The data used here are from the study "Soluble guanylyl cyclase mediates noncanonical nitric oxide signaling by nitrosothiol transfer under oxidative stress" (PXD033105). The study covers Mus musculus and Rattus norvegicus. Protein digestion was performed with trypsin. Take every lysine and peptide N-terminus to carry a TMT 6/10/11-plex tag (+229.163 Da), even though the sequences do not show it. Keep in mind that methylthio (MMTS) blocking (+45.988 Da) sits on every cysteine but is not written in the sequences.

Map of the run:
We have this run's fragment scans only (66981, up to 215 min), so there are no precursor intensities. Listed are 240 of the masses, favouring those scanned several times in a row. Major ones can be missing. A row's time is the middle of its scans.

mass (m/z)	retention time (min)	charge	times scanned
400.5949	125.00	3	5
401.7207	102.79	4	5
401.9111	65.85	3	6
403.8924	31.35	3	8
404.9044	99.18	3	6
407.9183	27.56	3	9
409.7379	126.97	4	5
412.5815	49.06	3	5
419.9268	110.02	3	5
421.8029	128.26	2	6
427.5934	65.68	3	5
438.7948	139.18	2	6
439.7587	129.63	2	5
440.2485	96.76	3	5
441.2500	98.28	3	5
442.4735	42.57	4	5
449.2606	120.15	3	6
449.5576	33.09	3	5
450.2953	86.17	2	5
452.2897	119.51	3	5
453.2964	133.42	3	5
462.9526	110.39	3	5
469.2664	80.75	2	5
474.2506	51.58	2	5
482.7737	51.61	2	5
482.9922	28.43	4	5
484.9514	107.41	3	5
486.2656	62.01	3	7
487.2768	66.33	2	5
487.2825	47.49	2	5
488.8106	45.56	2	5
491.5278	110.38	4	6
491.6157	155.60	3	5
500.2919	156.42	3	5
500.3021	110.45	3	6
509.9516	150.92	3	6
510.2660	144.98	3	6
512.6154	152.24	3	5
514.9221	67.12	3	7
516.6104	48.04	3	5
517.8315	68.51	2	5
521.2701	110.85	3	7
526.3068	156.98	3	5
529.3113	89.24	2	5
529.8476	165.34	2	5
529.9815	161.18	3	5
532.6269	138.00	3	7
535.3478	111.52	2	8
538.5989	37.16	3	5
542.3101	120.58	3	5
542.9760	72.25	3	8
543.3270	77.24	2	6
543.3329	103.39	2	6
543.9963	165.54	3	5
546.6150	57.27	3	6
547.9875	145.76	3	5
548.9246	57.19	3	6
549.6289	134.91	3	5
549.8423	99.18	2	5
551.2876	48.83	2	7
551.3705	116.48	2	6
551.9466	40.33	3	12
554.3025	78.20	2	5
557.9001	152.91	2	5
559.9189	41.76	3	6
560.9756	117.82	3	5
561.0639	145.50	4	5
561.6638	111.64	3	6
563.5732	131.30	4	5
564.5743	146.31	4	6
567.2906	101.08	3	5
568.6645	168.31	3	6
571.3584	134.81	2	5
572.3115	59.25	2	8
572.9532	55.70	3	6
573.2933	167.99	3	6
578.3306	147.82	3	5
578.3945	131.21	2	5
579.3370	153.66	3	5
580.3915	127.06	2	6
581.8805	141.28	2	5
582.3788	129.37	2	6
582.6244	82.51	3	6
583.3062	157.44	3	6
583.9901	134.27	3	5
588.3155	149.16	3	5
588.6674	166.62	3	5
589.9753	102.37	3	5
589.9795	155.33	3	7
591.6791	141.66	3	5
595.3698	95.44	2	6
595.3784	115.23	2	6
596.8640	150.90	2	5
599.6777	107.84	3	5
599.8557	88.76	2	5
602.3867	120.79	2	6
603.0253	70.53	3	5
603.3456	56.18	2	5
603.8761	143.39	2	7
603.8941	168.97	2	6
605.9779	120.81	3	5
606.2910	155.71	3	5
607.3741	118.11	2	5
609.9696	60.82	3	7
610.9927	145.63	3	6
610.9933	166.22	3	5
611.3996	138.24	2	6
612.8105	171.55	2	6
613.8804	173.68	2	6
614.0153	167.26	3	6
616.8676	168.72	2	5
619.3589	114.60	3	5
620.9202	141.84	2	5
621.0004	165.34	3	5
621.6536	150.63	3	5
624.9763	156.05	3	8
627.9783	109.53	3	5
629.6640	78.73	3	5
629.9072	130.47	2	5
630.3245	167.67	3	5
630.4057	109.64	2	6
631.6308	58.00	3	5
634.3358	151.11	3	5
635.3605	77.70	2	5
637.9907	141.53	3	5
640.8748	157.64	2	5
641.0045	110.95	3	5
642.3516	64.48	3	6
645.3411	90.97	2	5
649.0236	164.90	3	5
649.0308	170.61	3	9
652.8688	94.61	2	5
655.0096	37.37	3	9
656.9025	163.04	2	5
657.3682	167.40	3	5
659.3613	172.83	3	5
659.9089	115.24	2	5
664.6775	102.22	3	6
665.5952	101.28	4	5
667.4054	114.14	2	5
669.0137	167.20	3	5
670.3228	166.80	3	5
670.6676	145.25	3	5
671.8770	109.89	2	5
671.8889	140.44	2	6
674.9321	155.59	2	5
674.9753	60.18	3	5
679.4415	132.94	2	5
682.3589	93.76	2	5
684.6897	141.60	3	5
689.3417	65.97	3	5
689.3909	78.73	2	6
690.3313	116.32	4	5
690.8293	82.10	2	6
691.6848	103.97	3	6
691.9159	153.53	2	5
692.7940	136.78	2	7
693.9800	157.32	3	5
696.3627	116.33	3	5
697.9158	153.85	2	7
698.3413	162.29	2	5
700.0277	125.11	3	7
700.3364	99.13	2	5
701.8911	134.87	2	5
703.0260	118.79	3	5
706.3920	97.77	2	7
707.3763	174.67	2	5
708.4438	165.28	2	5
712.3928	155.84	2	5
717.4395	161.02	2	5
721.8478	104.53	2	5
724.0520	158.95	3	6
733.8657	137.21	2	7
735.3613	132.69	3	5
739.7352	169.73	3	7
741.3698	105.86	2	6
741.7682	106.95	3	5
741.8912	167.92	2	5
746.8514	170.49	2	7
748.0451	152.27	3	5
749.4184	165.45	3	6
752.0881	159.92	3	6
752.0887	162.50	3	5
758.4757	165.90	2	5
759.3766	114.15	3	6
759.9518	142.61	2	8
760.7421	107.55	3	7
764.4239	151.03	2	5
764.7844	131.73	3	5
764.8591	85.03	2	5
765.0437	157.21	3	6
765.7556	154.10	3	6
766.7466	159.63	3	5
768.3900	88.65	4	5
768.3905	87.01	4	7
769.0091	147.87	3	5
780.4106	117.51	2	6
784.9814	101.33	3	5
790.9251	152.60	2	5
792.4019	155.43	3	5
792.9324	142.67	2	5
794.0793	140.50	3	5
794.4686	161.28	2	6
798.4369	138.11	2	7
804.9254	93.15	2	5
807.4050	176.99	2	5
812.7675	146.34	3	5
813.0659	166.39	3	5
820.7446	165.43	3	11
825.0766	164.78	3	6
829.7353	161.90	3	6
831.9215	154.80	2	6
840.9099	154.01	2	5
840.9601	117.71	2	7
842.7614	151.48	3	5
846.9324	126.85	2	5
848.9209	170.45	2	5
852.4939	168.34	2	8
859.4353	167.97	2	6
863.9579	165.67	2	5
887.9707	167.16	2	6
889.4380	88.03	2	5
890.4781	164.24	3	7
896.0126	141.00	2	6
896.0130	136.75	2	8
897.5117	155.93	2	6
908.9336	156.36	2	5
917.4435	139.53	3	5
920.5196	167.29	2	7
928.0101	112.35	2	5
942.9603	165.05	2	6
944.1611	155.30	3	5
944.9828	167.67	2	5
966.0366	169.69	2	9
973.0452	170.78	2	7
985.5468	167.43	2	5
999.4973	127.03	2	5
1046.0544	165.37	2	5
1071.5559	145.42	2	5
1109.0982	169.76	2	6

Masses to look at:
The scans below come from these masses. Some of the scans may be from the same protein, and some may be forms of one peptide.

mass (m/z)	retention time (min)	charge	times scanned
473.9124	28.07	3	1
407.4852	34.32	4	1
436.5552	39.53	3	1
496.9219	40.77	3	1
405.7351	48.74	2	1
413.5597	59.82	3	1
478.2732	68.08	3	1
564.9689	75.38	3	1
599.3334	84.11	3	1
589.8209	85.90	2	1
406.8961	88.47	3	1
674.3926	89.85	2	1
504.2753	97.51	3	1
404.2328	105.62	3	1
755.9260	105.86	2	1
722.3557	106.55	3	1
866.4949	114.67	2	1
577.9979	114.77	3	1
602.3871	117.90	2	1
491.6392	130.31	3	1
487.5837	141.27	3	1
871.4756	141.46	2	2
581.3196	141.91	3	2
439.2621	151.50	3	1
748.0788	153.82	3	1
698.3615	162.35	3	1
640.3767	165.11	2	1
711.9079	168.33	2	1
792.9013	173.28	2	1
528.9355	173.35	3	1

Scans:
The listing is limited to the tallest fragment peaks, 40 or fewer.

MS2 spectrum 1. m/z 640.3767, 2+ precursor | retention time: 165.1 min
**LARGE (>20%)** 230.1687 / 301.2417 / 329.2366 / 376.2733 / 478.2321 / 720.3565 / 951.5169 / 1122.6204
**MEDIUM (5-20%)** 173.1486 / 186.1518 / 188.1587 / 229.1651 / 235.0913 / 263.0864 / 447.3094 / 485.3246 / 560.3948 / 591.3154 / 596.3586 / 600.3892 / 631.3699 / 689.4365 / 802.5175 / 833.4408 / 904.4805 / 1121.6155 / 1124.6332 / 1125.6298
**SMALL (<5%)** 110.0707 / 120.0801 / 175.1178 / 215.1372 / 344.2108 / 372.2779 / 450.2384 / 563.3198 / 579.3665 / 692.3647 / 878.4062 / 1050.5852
Best candidate: VCLELAK
Confidence: confident, 99%
Competing matches: none in contention
Protein: Cdc42-interacting protein 4 (Trip10, P97531, Rattus norvegicus)
Ions assigned: 230.17 -> cleaved tag, 235.09 -> internal CL-CO, 263.09 -> internal CL, 301.24 -> a1, 329.24 -> b1, 376.27 -> y1, 447.31 -> y2, 450.24 -> a2, 478.23 -> b2, 560.39 -> y3, 563.32 -> a3, 591.32 -> b3, 631.37 -> parent-H2O^2, 689.44 -> y4, 692.36 -> a4, 720.36 -> b4, 802.52 -> y5, 833.44 -> b5, 904.48 -> b6, 951.52 -> y6

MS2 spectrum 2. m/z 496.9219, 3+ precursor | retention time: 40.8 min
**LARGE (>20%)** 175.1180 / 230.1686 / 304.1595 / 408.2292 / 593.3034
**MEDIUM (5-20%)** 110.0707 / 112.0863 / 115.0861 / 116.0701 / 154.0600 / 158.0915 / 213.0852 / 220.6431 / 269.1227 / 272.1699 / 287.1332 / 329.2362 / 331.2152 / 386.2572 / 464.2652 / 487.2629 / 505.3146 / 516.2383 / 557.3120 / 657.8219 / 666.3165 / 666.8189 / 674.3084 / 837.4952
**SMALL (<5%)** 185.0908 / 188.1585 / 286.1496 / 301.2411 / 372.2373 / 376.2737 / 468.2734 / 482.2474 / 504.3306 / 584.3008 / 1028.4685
Best candidate: VGTRGDGTPDER
Confidence: confident, 99%
Competing matches: none in contention
Protein: Transient receptor potential cation channel subfamily V member 2 (Trpv2, Q9WUD2, Rattus norvegicus)
Ions assigned: 112.09 -> Imm-R-NH3, 158.09 -> y1-NH3, 175.12 -> y1, 185.09 -> internal PD-CO, 213.09 -> internal PD, 230.17 -> cleaved tag, 286.15 -> y2-H2O, 287.13 -> y2-NH3, 301.24 -> a1, 304.16 -> y2, 329.24 -> b1, 386.26 -> b2, 408.23 -> b6^2, 487.26 -> b8^2, 516.24 -> y4, 584.30 -> b10-H2O^2, 593.30 -> b10^2, 657.82 -> b11^2, 674.31 -> y6

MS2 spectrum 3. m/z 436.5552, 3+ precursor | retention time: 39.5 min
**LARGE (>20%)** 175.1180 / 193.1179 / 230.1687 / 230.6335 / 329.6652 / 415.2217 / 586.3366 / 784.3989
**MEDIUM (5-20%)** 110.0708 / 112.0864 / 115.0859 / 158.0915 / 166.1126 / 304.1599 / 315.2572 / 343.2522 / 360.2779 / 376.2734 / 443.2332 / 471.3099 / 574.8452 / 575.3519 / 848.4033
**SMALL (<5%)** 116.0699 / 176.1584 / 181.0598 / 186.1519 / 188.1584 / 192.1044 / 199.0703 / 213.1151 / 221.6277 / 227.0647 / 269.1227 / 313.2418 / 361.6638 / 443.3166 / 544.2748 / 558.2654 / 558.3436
Best candidate: LQDM[Oxidation]DERR
Confidence: confident, 99%
Competing matches: none in contention
Protein: Cdc42-interacting protein 4 (Trip10, P97531, Rattus norvegicus)
Ions assigned: 112.09 -> Imm-R-NH3, 158.09 -> y1-NH3, 166.11 -> y2^2, 175.12 -> y1, 221.63 -> y3-H2O^2, 230.17 -> cleaved tag, 230.63 -> y3^2, 315.26 -> a1, 329.67 -> y5-CH4SO^2, 343.25 -> b1, 361.66 -> y5^2, 415.22 -> parent-CH4SO^3, 443.23 -> y3-NH3, 443.32 -> a2, 471.31 -> b2, 558.27 -> y4-NH3, 558.34 -> a3, 586.34 -> b3, 784.40 -> b5-CH4SO, 848.40 -> b5

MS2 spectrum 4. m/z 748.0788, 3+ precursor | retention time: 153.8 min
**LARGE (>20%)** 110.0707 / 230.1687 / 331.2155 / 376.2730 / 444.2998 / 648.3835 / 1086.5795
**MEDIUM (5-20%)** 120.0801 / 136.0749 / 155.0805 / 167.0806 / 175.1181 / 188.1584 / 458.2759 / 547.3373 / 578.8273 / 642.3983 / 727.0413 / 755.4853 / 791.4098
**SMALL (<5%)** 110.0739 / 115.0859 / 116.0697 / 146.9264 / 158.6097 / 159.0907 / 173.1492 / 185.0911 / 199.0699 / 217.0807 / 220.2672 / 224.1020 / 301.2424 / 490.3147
Best candidate: TLPTLSEDPSGPGITGNK
Confidence: confident, 99%
Competing matches: none in contention
Protein: Transient receptor potential cation channel subfamily V member 2 (Trpv2, Q9WUD2, Rattus norvegicus)
Ions assigned: 155.08 -> internal GP, 167.08 -> internal PS-H2O, 185.09 -> internal PS, 199.07 -> internal SE-H2O, 217.08 -> internal SE, 230.17 -> cleaved tag, 331.22 -> b1, 376.27 -> y1, 444.30 -> b2, 458.28 -> y7^2, 490.31 -> y2, 547.34 -> y3, 578.83 -> y10^2, 642.40 -> b4, 648.38 -> y4, 755.49 -> b5, 1086.58 -> b8

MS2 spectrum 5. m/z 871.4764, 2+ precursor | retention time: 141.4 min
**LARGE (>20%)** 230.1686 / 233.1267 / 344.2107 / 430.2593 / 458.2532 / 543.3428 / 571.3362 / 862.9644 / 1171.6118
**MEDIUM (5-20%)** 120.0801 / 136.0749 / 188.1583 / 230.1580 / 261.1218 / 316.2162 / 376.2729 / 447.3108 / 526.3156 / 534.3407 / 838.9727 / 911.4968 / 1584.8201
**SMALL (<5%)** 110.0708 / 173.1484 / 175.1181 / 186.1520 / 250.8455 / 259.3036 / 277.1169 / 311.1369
Best candidate: NNIPYFETSAK
Confidence: confident, 99%
Competing matches: none in contention
Protein: Ras-related protein Rab-7a (Rab7a, P09527, Rattus norvegicus)
Ions assigned: 120.08 -> Imm-F, 136.07 -> Imm-Y, 230.17 -> cleaved tag, 233.13 -> internal PY-CO, 261.12 -> internal PY, 277.12 -> internal FE, 311.14 -> internal YF, 316.22 -> a1, 344.21 -> b1, 376.27 -> y1, 430.26 -> a2, 447.31 -> y2, 458.25 -> b2, 534.34 -> y3, 543.34 -> a3, 571.34 -> b3, 862.96 -> parent-NH3^2, 911.50 -> y6, 1171.61 -> y8

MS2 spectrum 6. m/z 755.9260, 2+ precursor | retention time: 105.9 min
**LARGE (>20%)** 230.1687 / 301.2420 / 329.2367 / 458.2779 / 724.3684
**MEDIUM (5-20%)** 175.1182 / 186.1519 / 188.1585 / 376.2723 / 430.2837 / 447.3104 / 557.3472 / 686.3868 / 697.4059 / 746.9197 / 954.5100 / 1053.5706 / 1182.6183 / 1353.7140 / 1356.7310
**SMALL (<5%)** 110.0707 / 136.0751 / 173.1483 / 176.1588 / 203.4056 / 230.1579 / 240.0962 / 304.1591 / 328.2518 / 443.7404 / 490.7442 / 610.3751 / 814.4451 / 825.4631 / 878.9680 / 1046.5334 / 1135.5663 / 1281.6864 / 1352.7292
Best candidate: VEVEQSYAK
Confidence: confident, 99%
Competing matches: none in contention
Protein: Cdc42-interacting protein 4 (Trip10, P97531, Rattus norvegicus)
Ions assigned: 136.08 -> Imm-Y, 230.17 -> cleaved tag, 301.24 -> a1, 329.24 -> b1, 376.27 -> y1, 430.28 -> a2, 447.31 -> y2, 458.28 -> b2, 557.35 -> b3, 610.38 -> y3, 686.39 -> b4, 697.41 -> y4, 746.92 -> parent-H2O^2, 814.45 -> b5, 825.46 -> y5, 954.51 -> y6, 1046.53 -> b7-H2O, 1053.57 -> y7, 1135.57 -> b8, 1182.62 -> y8

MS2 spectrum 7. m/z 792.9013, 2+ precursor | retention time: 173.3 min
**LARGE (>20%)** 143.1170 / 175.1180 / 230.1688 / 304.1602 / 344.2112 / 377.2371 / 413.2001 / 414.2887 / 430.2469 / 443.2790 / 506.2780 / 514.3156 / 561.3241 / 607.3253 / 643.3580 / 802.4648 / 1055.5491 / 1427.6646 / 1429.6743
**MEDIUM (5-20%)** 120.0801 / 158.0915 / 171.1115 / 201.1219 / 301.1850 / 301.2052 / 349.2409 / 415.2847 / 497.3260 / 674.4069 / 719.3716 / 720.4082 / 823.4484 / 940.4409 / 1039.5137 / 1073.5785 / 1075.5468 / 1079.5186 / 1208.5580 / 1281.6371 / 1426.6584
Best candidate: FETLCAVLEER
Confidence: confident, 99%
Competing matches: none in contention
Protein: Tripartite motif-containing protein 54 (Trim54, Q5XIH6, Rattus norvegicus)
Ions assigned: 120.08 -> Imm-F, 158.09 -> y1-NH3, 175.12 -> y1, 230.17 -> cleaved tag, 304.16 -> y2, 349.24 -> a1, 377.24 -> b1, 506.28 -> b2, 607.33 -> b3, 720.41 -> b4, 940.44 -> b6, 1039.51 -> b7, 1079.52 -> y9, 1208.56 -> y10, 1281.64 -> b9

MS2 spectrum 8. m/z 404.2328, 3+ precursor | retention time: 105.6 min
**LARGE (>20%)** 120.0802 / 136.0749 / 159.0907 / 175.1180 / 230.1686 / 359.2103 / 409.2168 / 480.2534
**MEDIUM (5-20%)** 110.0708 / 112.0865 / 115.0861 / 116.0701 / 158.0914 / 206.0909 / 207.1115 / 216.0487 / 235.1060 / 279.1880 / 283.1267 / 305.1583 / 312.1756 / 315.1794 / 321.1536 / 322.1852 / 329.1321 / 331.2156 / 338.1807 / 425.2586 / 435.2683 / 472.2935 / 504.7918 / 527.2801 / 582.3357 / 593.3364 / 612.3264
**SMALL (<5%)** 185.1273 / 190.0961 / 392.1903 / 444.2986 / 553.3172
Best candidate: AGRDFLFR
Confidence: confident, 99%
Competing matches: none in contention
Protein: Spectrin repeat containing nuclear envelope protein 1 (Syne1, A0ABK0LEP2, Rattus norvegicus)
Ions assigned: 112.09 -> Imm-R-NH3, 120.08 -> Imm-F, 158.09 -> y1-NH3, 175.12 -> y1, 230.17 -> cleaved tag, 305.16 -> y2-NH3, 315.18 -> b4^2, 322.19 -> y2, 435.27 -> y3, 582.34 -> y4, 612.33 -> b4-NH3

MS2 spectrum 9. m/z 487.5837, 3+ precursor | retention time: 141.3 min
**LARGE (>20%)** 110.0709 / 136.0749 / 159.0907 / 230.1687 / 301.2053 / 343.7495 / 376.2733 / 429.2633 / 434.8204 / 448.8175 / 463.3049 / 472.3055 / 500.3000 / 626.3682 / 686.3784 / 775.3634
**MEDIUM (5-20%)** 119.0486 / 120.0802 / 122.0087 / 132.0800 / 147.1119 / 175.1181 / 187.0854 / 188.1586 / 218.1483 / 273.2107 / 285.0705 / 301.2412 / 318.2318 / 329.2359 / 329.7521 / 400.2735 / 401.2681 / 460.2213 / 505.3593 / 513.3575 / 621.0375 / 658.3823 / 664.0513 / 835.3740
Best candidate: AQAWCYSK
Confidence: confident, 99%
Competing matches: none in contention
Protein: Ras-related protein Rab-7a (Rab7a, P09527, Rattus norvegicus)
Ions assigned: 136.07 -> Imm-Y, 159.09 -> Imm-W, 230.17 -> cleaved tag, 273.21 -> a1, 301.21 -> b1, 376.27 -> y1, 401.27 -> a2, 429.26 -> b2, 463.30 -> y2, 472.31 -> a3, 500.30 -> b3, 626.37 -> y3, 658.38 -> a4, 686.38 -> b4, 775.36 -> y4, 835.37 -> b5

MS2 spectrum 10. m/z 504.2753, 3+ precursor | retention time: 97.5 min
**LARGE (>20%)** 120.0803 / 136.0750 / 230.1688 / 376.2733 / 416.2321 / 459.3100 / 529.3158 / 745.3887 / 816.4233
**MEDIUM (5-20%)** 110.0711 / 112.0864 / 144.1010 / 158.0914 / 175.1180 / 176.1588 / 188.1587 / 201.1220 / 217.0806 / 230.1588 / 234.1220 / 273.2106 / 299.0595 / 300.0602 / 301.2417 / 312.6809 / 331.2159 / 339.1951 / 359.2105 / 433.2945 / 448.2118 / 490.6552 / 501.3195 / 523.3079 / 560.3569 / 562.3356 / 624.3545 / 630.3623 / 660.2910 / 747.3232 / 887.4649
Best candidate: EGITDAATM[Oxidation]K
Confidence: confident, 99%
Competing matches: none in contention
Protein: RAC-gamma serine/threonine-protein kinase (Akt3, Q63484, Rattus norvegicus)
Ions assigned: 217.08 -> internal TD, 230.17 -> cleaved tag, 312.68 -> y3^2, 331.22 -> a1, 339.20 -> y4-H2O^2, 359.21 -> b1, 376.27 -> y1, 416.23 -> b2, 459.31 -> y2-CH4SO, 501.32 -> a3, 523.31 -> y2, 529.32 -> b3, 560.36 -> y3-CH4SO, 624.35 -> y3, 630.36 -> b4, 745.39 -> b5, 816.42 -> b6, 887.46 -> b7

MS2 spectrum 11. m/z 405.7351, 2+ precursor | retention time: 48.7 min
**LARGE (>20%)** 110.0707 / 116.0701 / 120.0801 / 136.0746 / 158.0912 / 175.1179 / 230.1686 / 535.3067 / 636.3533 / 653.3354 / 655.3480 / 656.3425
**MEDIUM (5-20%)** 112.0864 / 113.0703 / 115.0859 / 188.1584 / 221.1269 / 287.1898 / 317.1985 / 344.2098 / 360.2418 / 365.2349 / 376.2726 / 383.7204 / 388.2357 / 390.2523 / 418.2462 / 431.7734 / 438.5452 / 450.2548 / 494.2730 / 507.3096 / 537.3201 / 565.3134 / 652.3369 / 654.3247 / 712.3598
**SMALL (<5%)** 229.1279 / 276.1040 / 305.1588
Best candidate: unassigned

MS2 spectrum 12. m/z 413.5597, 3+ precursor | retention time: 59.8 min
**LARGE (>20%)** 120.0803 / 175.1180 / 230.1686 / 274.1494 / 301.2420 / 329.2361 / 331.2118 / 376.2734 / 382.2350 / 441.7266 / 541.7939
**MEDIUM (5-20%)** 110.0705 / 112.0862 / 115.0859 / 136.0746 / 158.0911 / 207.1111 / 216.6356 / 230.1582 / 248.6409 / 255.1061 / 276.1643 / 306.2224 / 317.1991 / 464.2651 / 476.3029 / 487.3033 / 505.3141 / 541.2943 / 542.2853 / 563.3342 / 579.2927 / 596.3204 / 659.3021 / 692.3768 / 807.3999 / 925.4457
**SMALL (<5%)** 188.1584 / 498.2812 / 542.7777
Best candidate: VFSEDRTR
Confidence: confident, 99%
Competing matches: none in contention
Protein: RAC-gamma serine/threonine-protein kinase (Akt3, Q63484, Rattus norvegicus)
Ions assigned: 112.09 -> Imm-R-NH3, 120.08 -> Imm-F, 158.09 -> y1-NH3, 175.12 -> y1, 216.64 -> y3^2, 230.17 -> cleaved tag, 274.15 -> y4^2, 276.16 -> y2, 301.24 -> a1, 329.24 -> b1, 476.30 -> b2, 563.33 -> b3, 659.30 -> y5-NH3, 692.38 -> b4, 807.40 -> b5

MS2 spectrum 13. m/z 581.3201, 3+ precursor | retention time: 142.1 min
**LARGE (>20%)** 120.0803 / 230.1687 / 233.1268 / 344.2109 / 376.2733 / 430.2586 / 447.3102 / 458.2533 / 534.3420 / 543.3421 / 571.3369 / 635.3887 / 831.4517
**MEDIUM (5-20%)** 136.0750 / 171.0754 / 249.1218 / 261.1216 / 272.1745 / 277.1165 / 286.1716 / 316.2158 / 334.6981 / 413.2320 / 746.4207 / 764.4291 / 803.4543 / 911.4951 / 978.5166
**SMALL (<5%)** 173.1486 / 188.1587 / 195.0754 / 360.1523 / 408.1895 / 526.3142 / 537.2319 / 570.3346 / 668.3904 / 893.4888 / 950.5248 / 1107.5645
Same neutral mass as scan 5, at another charge. Shared peaks include scan 5's b1, b2, b3, y1, y2, y3 and y6.
Best candidate: NNIPYFETSAK
Confidence: confident, 99%
Competing matches: none in contention
Protein: Ras-related protein Rab-7a (Rab7a, P09527, Rattus norvegicus)
Ions assigned: 120.08 -> Imm-F, 136.08 -> Imm-Y, 230.17 -> cleaved tag, 233.13 -> internal PY-CO, 249.12 -> internal FE-CO, 261.12 -> internal PY, 277.12 -> internal FE, 316.22 -> a1, 344.21 -> b1, 376.27 -> y1, 408.19 -> internal PYF, 430.26 -> a2, 447.31 -> y2, 458.25 -> b2, 534.34 -> y3, 537.23 -> internal PYFE, 543.34 -> a3, 571.34 -> b3, 635.39 -> y4, 668.39 -> b4, 746.42 -> y5-H2O, 764.43 -> y5, 803.45 -> a5, 831.45 -> b5, 893.49 -> y6-H2O, 911.50 -> y6, 950.52 -> a6, 978.52 -> b6, 1107.56 -> b7

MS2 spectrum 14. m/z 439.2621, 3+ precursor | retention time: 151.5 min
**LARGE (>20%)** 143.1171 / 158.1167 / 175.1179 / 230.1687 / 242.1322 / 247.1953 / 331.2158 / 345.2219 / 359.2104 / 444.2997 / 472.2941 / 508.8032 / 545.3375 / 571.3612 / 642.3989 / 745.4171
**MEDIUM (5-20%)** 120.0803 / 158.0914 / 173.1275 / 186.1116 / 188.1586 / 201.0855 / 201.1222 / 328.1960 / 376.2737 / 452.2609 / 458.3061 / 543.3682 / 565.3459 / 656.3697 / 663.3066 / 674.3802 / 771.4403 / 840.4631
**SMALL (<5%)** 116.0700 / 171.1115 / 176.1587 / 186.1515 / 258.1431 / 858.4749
Best candidate: ELVAESLGIR
Confidence: confident, 99%
Competing matches: none in contention
Protein: Cdc42-interacting protein 4 (Trip10, P97531, Rattus norvegicus)
Ions assigned: 143.12 -> internal VA-CO, 158.09 -> y1-NH3, 171.11 -> internal VA, 173.13 -> internal SL-CO, 175.12 -> y1, 201.09 -> internal AE, 201.12 -> internal SL, 230.17 -> cleaved tag, 258.14 -> internal SLG, 328.20 -> y3-NH3, 331.22 -> a1, 345.22 -> y3, 359.21 -> b1, 444.30 -> a2, 458.31 -> y4, 472.29 -> b2, 543.37 -> a3, 545.34 -> y5, 571.36 -> b3, 642.40 -> b4, 656.37 -> y6-H2O, 674.38 -> y6, 745.42 -> y7, 771.44 -> b5, 840.46 -> b6-H2O, 858.47 -> b6

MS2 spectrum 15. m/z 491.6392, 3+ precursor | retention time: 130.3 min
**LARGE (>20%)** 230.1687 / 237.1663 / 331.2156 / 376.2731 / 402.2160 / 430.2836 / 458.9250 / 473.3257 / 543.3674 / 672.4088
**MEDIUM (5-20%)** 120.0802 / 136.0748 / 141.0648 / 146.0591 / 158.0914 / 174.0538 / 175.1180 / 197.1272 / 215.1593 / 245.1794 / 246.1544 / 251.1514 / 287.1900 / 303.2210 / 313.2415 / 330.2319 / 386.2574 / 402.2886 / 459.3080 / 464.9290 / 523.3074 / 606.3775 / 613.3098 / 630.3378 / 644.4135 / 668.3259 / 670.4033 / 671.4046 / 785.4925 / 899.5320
Best candidate: TVIEINTPK
Confidence: confident, 99%
Competing matches: none in contention
Protein: Collagen alpha-1(XI) chain (Col11a1, P20909, Rattus norvegicus)
Ions assigned: 230.17 -> cleaved tag, 237.17 -> y2^2, 303.22 -> a1, 331.22 -> b1, 376.27 -> y1, 402.29 -> a2, 430.28 -> b2, 473.33 -> y2, 543.37 -> b3, 644.41 -> a4, 670.40 -> y4-H2O, 672.41 -> b4, 785.49 -> b5, 899.53 -> b6

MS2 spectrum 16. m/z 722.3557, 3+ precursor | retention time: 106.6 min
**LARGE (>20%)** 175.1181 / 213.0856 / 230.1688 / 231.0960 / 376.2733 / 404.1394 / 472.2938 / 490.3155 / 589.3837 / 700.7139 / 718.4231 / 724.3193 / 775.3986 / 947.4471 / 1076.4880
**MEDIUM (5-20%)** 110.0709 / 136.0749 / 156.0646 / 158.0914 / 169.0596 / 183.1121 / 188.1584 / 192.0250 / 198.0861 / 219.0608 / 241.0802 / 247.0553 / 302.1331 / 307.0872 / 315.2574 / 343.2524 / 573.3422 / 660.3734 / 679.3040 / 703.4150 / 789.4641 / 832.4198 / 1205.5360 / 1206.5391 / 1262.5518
Best candidate: LETSDGDEEGNAEVNK
Confidence: confident, 99%
Competing matches: none in contention
Protein: Transient receptor potential cation channel subfamily V member 2 (Trpv2, Q9WUD2, Rattus norvegicus)
Ions assigned: 213.09 -> internal ET-H2O, 230.17 -> cleaved tag, 231.10 -> internal ET, 315.26 -> a1, 343.25 -> b1, 376.27 -> y1, 472.29 -> b2, 490.32 -> y2, 573.34 -> b3, 589.38 -> y3, 660.37 -> b4, 718.42 -> y4, 775.40 -> b5, 789.46 -> y5, 832.42 -> b6, 947.45 -> b7, 1076.49 -> b8, 1205.54 -> b9, 1206.54 -> b9 13C, 1262.55 -> b10

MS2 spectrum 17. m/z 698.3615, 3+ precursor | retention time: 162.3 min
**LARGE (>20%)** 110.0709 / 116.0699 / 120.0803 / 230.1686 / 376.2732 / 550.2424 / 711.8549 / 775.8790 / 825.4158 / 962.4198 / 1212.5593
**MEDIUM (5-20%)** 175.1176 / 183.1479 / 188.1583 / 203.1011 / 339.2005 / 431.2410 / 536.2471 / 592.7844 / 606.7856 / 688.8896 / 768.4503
Best candidate: NSASEEDHLPLQVLQSP
Confidence: confident, 99%
Competing matches: none in contention
Protein: Transient receptor potential cation channel subfamily V member 2 (Trpv2, Q9WUD2, Rattus norvegicus)
Ions assigned: 110.07 -> Imm-H, 116.07 -> y1, 203.10 -> y2, 230.17 -> cleaved tag, 339.20 -> internal PLQ, 431.24 -> b2, 550.24 -> b8^2, 606.79 -> b9^2, 711.85 -> b11^2, 775.88 -> b12^2, 825.42 -> b13^2, 962.42 -> b7, 1212.56 -> b9

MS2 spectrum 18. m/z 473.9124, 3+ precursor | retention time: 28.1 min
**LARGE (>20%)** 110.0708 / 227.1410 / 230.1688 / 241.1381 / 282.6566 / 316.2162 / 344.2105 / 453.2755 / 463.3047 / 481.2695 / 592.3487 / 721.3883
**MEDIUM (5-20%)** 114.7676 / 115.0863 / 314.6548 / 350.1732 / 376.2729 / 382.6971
Best candidate: NHM[Oxidation]AEESK
Confidence: confident, 99%
Competing matches: none in contention
Protein: Cdc42-interacting protein 4 (Trip10, P97531, Rattus norvegicus)
Ions assigned: 110.07 -> Imm-H, 230.17 -> cleaved tag, 241.14 -> b2^2, 314.65 -> b3^2, 316.22 -> a1, 344.21 -> b1, 350.17 -> b4^2, 376.27 -> y1, 453.28 -> a2, 463.30 -> y2, 481.27 -> b2, 592.35 -> y3, 721.39 -> y4

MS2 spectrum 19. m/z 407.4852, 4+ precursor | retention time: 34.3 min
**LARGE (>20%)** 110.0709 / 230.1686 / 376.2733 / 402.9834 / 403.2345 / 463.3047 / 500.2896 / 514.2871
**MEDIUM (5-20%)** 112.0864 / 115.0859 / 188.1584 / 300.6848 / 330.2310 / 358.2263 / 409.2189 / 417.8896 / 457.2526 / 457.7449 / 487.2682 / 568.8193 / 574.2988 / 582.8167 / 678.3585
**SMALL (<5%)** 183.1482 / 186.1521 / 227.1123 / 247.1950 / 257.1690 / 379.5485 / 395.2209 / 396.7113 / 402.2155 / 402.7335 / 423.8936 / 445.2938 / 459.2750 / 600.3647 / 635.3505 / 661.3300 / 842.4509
Best candidate: QESSRPLHSK
Confidence: confident, 99%
Competing matches: none in contention
Protein: Tripartite motif-containing protein 54 (Trim54, Q5XIH6, Rattus norvegicus)
Ions assigned: 110.07 -> Imm-H, 112.09 -> Imm-R-NH3, 230.17 -> cleaved tag, 300.68 -> y3^2, 330.23 -> a1, 358.23 -> b1, 376.27 -> y1, 402.98 -> parent-H2O^4, 403.23 -> parent-H2O^4 13C, 409.22 -> b5^2, 417.89 -> b9^3, 445.29 -> y2-H2O, 457.74 -> b6^2, 459.28 -> a2, 463.30 -> y2, 487.27 -> b2, 514.29 -> b7^2, 574.30 -> b3, 582.82 -> b8^2, 600.36 -> y3, 635.35 -> y9^2, 661.33 -> b4

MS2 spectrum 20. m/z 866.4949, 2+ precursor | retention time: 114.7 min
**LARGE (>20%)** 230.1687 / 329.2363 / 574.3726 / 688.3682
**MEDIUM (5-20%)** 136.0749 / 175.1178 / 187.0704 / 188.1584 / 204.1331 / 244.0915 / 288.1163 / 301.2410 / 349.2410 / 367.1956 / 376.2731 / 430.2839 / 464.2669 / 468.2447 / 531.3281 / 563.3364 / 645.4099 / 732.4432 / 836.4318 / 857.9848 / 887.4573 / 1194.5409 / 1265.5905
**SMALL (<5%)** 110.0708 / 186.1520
Best candidate: VTEEAQISAPTK
Confidence: confident, 99%
Competing matches: none in contention
Protein: Collagen alpha-1(XI) chain (Col11a1, P20909, Rattus norvegicus)
Ions assigned: 230.17 -> cleaved tag, 301.24 -> a1, 329.24 -> b1, 376.27 -> y1, 430.28 -> b2, 531.33 -> a3, 574.37 -> y3, 645.41 -> y4, 688.37 -> b4, 732.44 -> y5, 857.98 -> parent-NH3^2, 887.46 -> b6

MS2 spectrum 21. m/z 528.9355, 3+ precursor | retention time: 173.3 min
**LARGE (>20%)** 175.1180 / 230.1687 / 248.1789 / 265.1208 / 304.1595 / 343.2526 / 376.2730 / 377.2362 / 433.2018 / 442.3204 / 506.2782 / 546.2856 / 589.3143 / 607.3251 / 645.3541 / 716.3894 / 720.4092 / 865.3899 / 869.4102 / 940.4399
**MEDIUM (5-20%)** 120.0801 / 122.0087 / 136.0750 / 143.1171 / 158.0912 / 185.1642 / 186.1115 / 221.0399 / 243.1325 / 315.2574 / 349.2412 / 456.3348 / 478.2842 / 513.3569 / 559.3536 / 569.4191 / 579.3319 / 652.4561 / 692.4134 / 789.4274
Same neutral mass as scan 7, in a different charge state and at about the same time. Shared peaks include scan 7's b1, b2, b3, b4, b6, y1 and y2.
Best candidate: FETLCAVLEER
Confidence: confident, 99%
Competing matches: none in contention
Protein: Tripartite motif-containing protein 54 (Trim54, Q5XIH6, Rattus norvegicus)
Ions assigned: 120.08 -> Imm-F, 158.09 -> y1-NH3, 175.12 -> y1, 221.04 -> internal CA, 230.17 -> cleaved tag, 243.13 -> internal LE, 304.16 -> y2, 349.24 -> a1, 377.24 -> b1, 433.20 -> y3, 478.28 -> a2, 506.28 -> b2, 546.29 -> y4, 579.33 -> a3, 589.31 -> b3-H2O, 607.33 -> b3, 645.35 -> y5, 692.41 -> a4, 716.39 -> y6, 720.41 -> b4, 865.39 -> y7, 869.41 -> b5, 940.44 -> b6

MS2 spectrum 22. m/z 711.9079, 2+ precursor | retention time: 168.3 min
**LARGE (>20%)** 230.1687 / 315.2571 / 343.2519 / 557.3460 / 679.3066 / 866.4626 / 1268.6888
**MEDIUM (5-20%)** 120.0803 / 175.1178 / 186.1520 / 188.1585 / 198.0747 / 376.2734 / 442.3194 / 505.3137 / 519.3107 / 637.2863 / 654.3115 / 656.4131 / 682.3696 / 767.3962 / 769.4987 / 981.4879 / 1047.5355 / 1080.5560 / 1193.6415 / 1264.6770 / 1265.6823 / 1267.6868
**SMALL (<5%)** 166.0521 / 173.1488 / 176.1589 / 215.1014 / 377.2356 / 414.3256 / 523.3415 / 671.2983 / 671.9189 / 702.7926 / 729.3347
Best candidate: LVDVICEK
Confidence: confident, 99%
Competing matches: none in contention
Protein: Ras-related protein Rab-3A (Rab3a, P63012, Rattus norvegicus)
Ions assigned: 215.10 -> internal VD, 230.17 -> cleaved tag, 315.26 -> a1, 343.25 -> b1, 376.27 -> y1, 414.33 -> a2, 442.32 -> b2, 505.31 -> y2, 557.35 -> b3, 637.29 -> y3-NH3, 654.31 -> y3, 656.41 -> b4, 767.40 -> y4, 769.50 -> b5, 866.46 -> y5, 981.49 -> y6, 1047.54 -> b7, 1080.56 -> y7

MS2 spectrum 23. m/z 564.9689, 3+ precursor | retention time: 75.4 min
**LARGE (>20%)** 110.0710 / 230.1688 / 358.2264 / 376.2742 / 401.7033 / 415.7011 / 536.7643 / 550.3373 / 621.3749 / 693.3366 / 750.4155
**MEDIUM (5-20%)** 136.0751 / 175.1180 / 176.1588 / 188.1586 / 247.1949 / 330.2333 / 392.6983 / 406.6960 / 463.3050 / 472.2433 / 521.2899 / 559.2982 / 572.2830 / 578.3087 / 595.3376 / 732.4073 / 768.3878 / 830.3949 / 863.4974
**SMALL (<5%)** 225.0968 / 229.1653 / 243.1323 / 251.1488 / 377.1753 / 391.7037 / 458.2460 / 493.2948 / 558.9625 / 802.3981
Best candidate: QYGDHLEASSK
Confidence: confident, 99%
Competing matches: none in contention
Protein: Tripartite motif-containing protein 54 (Trim54, Q5XIH6, Rattus norvegicus)
Ions assigned: 110.07 -> Imm-H, 136.08 -> Imm-Y, 230.17 -> cleaved tag, 243.13 -> internal LE, 251.15 -> internal HL, 330.23 -> a1, 358.23 -> b1, 376.27 -> y1, 406.70 -> b5-H2O^2, 415.70 -> b5^2, 463.31 -> y2, 472.24 -> b6^2, 493.29 -> a2, 521.29 -> b2, 536.76 -> b7^2, 550.34 -> y3, 558.96 -> parent-H2O^3, 572.28 -> b8^2, 578.31 -> b3, 621.37 -> y4, 693.34 -> b4, 732.41 -> y5-H2O, 750.42 -> y5, 802.40 -> a5, 830.39 -> b5, 863.50 -> y6

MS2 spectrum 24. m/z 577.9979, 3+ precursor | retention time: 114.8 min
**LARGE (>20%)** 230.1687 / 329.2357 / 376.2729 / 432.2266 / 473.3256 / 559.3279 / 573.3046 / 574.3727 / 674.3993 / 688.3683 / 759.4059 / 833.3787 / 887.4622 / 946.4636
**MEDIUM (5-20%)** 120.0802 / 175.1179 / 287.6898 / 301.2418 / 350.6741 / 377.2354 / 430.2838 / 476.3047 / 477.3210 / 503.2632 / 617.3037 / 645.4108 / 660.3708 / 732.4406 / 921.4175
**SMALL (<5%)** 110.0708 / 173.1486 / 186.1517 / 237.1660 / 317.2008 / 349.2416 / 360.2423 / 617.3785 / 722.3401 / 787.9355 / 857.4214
Same neutral mass as scan 20, in a different charge state and at about the same time. The peaks in common include scan 20's b1, b2, b4, b6, y1, y3, y4 and y5.
Best candidate: VTEEAQISAPTK
Confidence: confident, 99%
Competing matches: none in contention
Protein: Collagen alpha-1(XI) chain (Col11a1, P20909, Rattus norvegicus)
Ions assigned: 230.17 -> cleaved tag, 287.69 -> y3^2, 301.24 -> a1, 329.24 -> b1, 376.27 -> y1, 430.28 -> b2, 477.32 -> y2, 559.33 -> b3, 574.37 -> y3, 645.41 -> y4, 660.37 -> a4, 688.37 -> b4, 732.44 -> y5, 759.41 -> b5, 887.46 -> b6

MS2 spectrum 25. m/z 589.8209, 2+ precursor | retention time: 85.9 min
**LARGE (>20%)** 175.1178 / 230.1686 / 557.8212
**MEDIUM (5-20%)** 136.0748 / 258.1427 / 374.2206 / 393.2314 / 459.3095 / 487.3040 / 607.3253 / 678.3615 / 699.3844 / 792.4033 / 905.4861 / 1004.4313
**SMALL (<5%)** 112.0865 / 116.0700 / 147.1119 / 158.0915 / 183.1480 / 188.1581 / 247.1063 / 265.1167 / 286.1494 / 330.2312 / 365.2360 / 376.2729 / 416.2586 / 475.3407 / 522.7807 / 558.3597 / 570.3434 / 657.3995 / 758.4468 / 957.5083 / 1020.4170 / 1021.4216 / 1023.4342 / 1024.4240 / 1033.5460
Best candidate: GSLM[Oxidation]ELQR
Confidence: tentative, 40%
Competing matches: other (tentative, 60%)
Protein: Spectrin repeat containing nuclear envelope protein 1 (Syne1, A0ABK0LEP2, Rattus norvegicus), if the peptide is right
Ions assigned: 112.09 -> Imm-R-NH3, 158.09 -> y1-NH3, 175.12 -> y1, 230.17 -> cleaved tag, 286.15 -> y2-NH3, 374.22 -> b2, 416.26 -> y3, 459.31 -> a3, 487.30 -> b3, 557.82 -> parent-CH4SO^2, 570.34 -> b4-CH4SO, 699.38 -> b5-CH4SO

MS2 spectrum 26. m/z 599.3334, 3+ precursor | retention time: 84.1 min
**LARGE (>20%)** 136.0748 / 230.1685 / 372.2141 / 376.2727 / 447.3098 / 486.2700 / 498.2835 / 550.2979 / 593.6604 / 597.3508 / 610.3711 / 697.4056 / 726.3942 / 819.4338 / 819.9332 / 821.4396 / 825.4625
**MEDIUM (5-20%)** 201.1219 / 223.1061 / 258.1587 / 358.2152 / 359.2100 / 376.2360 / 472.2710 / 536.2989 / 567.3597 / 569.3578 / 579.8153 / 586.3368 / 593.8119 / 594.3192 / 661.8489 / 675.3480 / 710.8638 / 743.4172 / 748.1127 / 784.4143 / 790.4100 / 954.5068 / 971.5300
Against scan 6, this peptide measures about 285.14 Da heavier. Recurring here: that scan's y1, y2, y3, y4, y5 and y6. Moved by the same mass: that scan's b2 to 743.42 (b4 here), b4 to 971.53 (b6 here).
Best candidate: ERVEVEQSYAK
Confidence: confident, 99%
Competing matches: none in contention
Protein: Cdc42-interacting protein 4 (Trip10, P97531, Rattus norvegicus)
Ions assigned: 136.07 -> Imm-Y, 230.17 -> cleaved tag, 258.16 -> b2^2, 359.21 -> b1, 372.21 -> b4^2, 376.27 -> y1, 447.31 -> y2, 486.27 -> b6^2, 498.28 -> b2-NH3, 550.30 -> b7^2, 593.66 -> parent-NH3^3, 593.81 -> b8^2, 594.32 -> b8^2 13C, 597.35 -> b3-NH3, 610.37 -> y3, 675.35 -> b9^2, 697.41 -> y4, 710.86 -> b10^2, 726.39 -> b4-NH3, 743.42 -> b4, 825.46 -> y5, 954.51 -> y6, 971.53 -> b6

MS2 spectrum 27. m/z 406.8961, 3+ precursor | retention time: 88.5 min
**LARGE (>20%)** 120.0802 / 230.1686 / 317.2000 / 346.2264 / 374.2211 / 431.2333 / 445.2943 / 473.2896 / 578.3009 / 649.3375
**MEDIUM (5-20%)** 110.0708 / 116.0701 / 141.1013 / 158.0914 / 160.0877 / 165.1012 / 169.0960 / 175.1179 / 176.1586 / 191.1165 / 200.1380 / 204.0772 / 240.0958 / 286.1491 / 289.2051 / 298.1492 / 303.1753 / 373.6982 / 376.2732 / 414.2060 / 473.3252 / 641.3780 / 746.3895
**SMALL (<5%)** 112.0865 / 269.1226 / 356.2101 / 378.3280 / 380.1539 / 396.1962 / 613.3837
Best candidate: SGVPAFQQR
Confidence: confident, 99%
Competing matches: none in contention
Protein: Ubiquitin-like protein ISG15 (Isg15, D4A3X3, Rattus norvegicus)
Ions assigned: 112.09 -> Imm-R-NH3, 120.08 -> Imm-F, 141.10 -> internal PA-CO, 158.09 -> y1-NH3, 169.10 -> internal PA, 175.12 -> y1, 230.17 -> cleaved tag, 286.15 -> y2-NH3, 289.21 -> a1, 303.18 -> y2, 317.20 -> b1, 346.23 -> a2, 356.21 -> b2-H2O, 373.70 -> y6^2, 374.22 -> b2, 414.21 -> y3-NH3, 431.23 -> y3, 445.29 -> a3, 473.29 -> b3, 578.30 -> y4, 613.38 -> a5, 641.38 -> b5, 649.34 -> y5, 746.39 -> y6

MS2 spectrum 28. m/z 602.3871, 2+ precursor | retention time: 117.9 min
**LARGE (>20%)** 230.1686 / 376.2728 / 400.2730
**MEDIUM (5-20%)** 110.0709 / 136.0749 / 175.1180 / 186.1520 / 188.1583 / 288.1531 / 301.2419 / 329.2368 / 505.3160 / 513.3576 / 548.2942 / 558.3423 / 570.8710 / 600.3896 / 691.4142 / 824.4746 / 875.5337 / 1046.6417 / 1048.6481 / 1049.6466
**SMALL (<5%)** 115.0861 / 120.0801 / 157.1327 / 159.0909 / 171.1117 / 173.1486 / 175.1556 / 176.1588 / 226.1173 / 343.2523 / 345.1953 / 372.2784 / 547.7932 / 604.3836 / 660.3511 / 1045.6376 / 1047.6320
Best candidate: VAISVEK
Confidence: confident, 99%
Competing matches: none in contention
Protein: Collagen alpha-1(XI) chain (Col11a1, P20909, Rattus norvegicus)
Ions assigned: 230.17 -> cleaved tag, 301.24 -> a1, 329.24 -> b1, 372.28 -> a2, 376.27 -> y1, 400.27 -> b2, 505.32 -> y2, 513.36 -> b3, 600.39 -> b4, 604.38 -> y3, 691.41 -> y4, 875.53 -> y6

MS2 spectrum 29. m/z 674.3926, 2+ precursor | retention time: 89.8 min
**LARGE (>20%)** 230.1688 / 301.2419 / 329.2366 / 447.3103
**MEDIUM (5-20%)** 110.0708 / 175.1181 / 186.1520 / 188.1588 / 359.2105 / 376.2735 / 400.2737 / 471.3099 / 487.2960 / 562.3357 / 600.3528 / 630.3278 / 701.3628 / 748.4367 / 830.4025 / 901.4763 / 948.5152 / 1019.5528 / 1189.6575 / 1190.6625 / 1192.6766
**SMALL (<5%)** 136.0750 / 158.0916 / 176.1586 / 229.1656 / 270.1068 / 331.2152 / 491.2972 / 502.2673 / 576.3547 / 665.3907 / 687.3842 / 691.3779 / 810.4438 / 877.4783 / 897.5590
Best candidate: VAAESVDAK
Confidence: confident, 99%
Competing matches: none in contention
Protein: Cdc42-interacting protein 4 (Trip10, P97531, Rattus norvegicus)
Ions assigned: 230.17 -> cleaved tag, 301.24 -> a1, 329.24 -> b1, 376.27 -> y1, 400.27 -> b2, 447.31 -> y2, 471.31 -> b3, 562.34 -> y3, 600.35 -> b4, 665.39 -> parent-H2O^2, 687.38 -> b5, 748.44 -> y5, 877.48 -> y6, 901.48 -> b7, 948.52 -> y7, 1019.55 -> y8

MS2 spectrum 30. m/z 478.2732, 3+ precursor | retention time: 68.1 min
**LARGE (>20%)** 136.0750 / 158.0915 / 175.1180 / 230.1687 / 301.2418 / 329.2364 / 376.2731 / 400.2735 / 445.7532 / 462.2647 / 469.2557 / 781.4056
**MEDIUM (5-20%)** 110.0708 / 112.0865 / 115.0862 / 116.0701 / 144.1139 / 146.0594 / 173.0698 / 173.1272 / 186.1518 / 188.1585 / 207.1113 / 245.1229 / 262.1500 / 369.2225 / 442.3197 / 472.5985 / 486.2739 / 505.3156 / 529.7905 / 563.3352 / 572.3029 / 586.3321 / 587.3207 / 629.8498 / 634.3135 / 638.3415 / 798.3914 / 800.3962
Best candidate: VLSNRGDSLSR
Confidence: confident, 99%
Competing matches: none in contention
Protein: Cdc42-interacting protein 4 (Trip10, P97531, Rattus norvegicus)
Ions assigned: 112.09 -> Imm-R-NH3, 158.09 -> y1-NH3, 175.12 -> y1, 230.17 -> cleaved tag, 245.12 -> y2-NH3, 262.15 -> y2, 301.24 -> a1, 329.24 -> b1, 442.32 -> b2, 462.26 -> y4, 472.60 -> parent-NH3^3, 486.27 -> b7^2, 529.79 -> b8^2, 586.33 -> b9^2, 629.85 -> b10^2, 634.31 -> y6

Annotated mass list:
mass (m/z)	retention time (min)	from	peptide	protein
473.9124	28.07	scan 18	NHM[Oxidation]AEESK	Trip10
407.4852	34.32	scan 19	QESSRPLHSK	Trim54
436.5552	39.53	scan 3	LQDM[Oxidation]DERR	Trip10
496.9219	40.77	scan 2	VGTRGDGTPDER	Trpv2
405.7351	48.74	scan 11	unknown	-
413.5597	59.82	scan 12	VFSEDRTR	Akt3
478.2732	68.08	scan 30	VLSNRGDSLSR	Trip10
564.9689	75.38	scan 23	QYGDHLEASSK	Trim54
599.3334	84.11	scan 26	ERVEVEQSYAK	Trip10
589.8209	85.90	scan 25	GSLM[Oxidation]ELQR (only a guess)	Syne1, if the peptide is right
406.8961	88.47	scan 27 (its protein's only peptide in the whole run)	SGVPAFQQR	Isg15 (rests on one peptide)
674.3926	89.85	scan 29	VAAESVDAK	Trip10
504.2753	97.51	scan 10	EGITDAATM[Oxidation]K	Akt3
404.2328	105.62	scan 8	AGRDFLFR	Syne1
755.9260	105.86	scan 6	VEVEQSYAK	Trip10
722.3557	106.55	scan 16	LETSDGDEEGNAEVNK	Trpv2
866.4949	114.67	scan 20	VTEEAQISAPTK	Col11a1
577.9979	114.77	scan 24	VTEEAQISAPTK	Col11a1
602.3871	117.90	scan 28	VAISVEK	Col11a1
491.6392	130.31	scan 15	TVIEINTPK	Col11a1
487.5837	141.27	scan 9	AQAWCYSK	Rab7a
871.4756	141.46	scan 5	NNIPYFETSAK	Rab7a
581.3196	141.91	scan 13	NNIPYFETSAK	Rab7a
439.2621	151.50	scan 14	ELVAESLGIR	Trip10
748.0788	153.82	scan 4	TLPTLSEDPSGPGITGNK	Trpv2
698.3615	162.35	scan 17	NSASEEDHLPLQVLQSP	Trpv2
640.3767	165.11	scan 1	VCLELAK	Trip10
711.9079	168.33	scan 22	LVDVICEK	Rab3a
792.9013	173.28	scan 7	FETLCAVLEER	Trim54
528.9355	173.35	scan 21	FETLCAVLEER	Trim54

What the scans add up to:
- Scans 1, 3, 6, 14, 18, 26, 29 and 30: 8 peptides of Cdc42-interacting protein 4 (Trip10, P97531, Rattus norvegicus). These scans cover residues 34-44, 88-104, 180-187, 216-223, 254-262 and 419-429 of its 547 residues.
- Scans 2, 4, 16 and 17: 4 peptides of Transient receptor potential cation channel subfamily V member 2 (Trpv2, Q9WUD2, Rattus norvegicus). These scans cover residues 12-27, 691-702, 718-735 and 745-761 of its 761 residues.
- Scans 5, 9 and 13: 2 peptides of Ras-related protein Rab-7a (Rab7a, P09527, Rattus norvegicus). These scans cover residues 139-157 of its 207 residues.
- Scans 7, 19, 21 and 23: 3 peptides of Tripartite motif-containing protein 54 (Trim54, Q5XIH6, Rattus norvegicus). These scans cover residues 110-119, 217-227 and 252-262 of its 364 residues.
- Scans 10 and 12: 2 peptides of RAC-gamma serine/threonine-protein kinase (Akt3, Q63484, Rattus norvegicus). These scans cover residues 242-249 and 295-304 of its 479 residues.
- Scans 15, 20, 24 and 28: 3 peptides of Collagen alpha-1(XI) chain (Col11a1, P20909, Rattus norvegicus). These scans cover residues 75-86, 166-172 and 1764-1772 of its 1804 residues.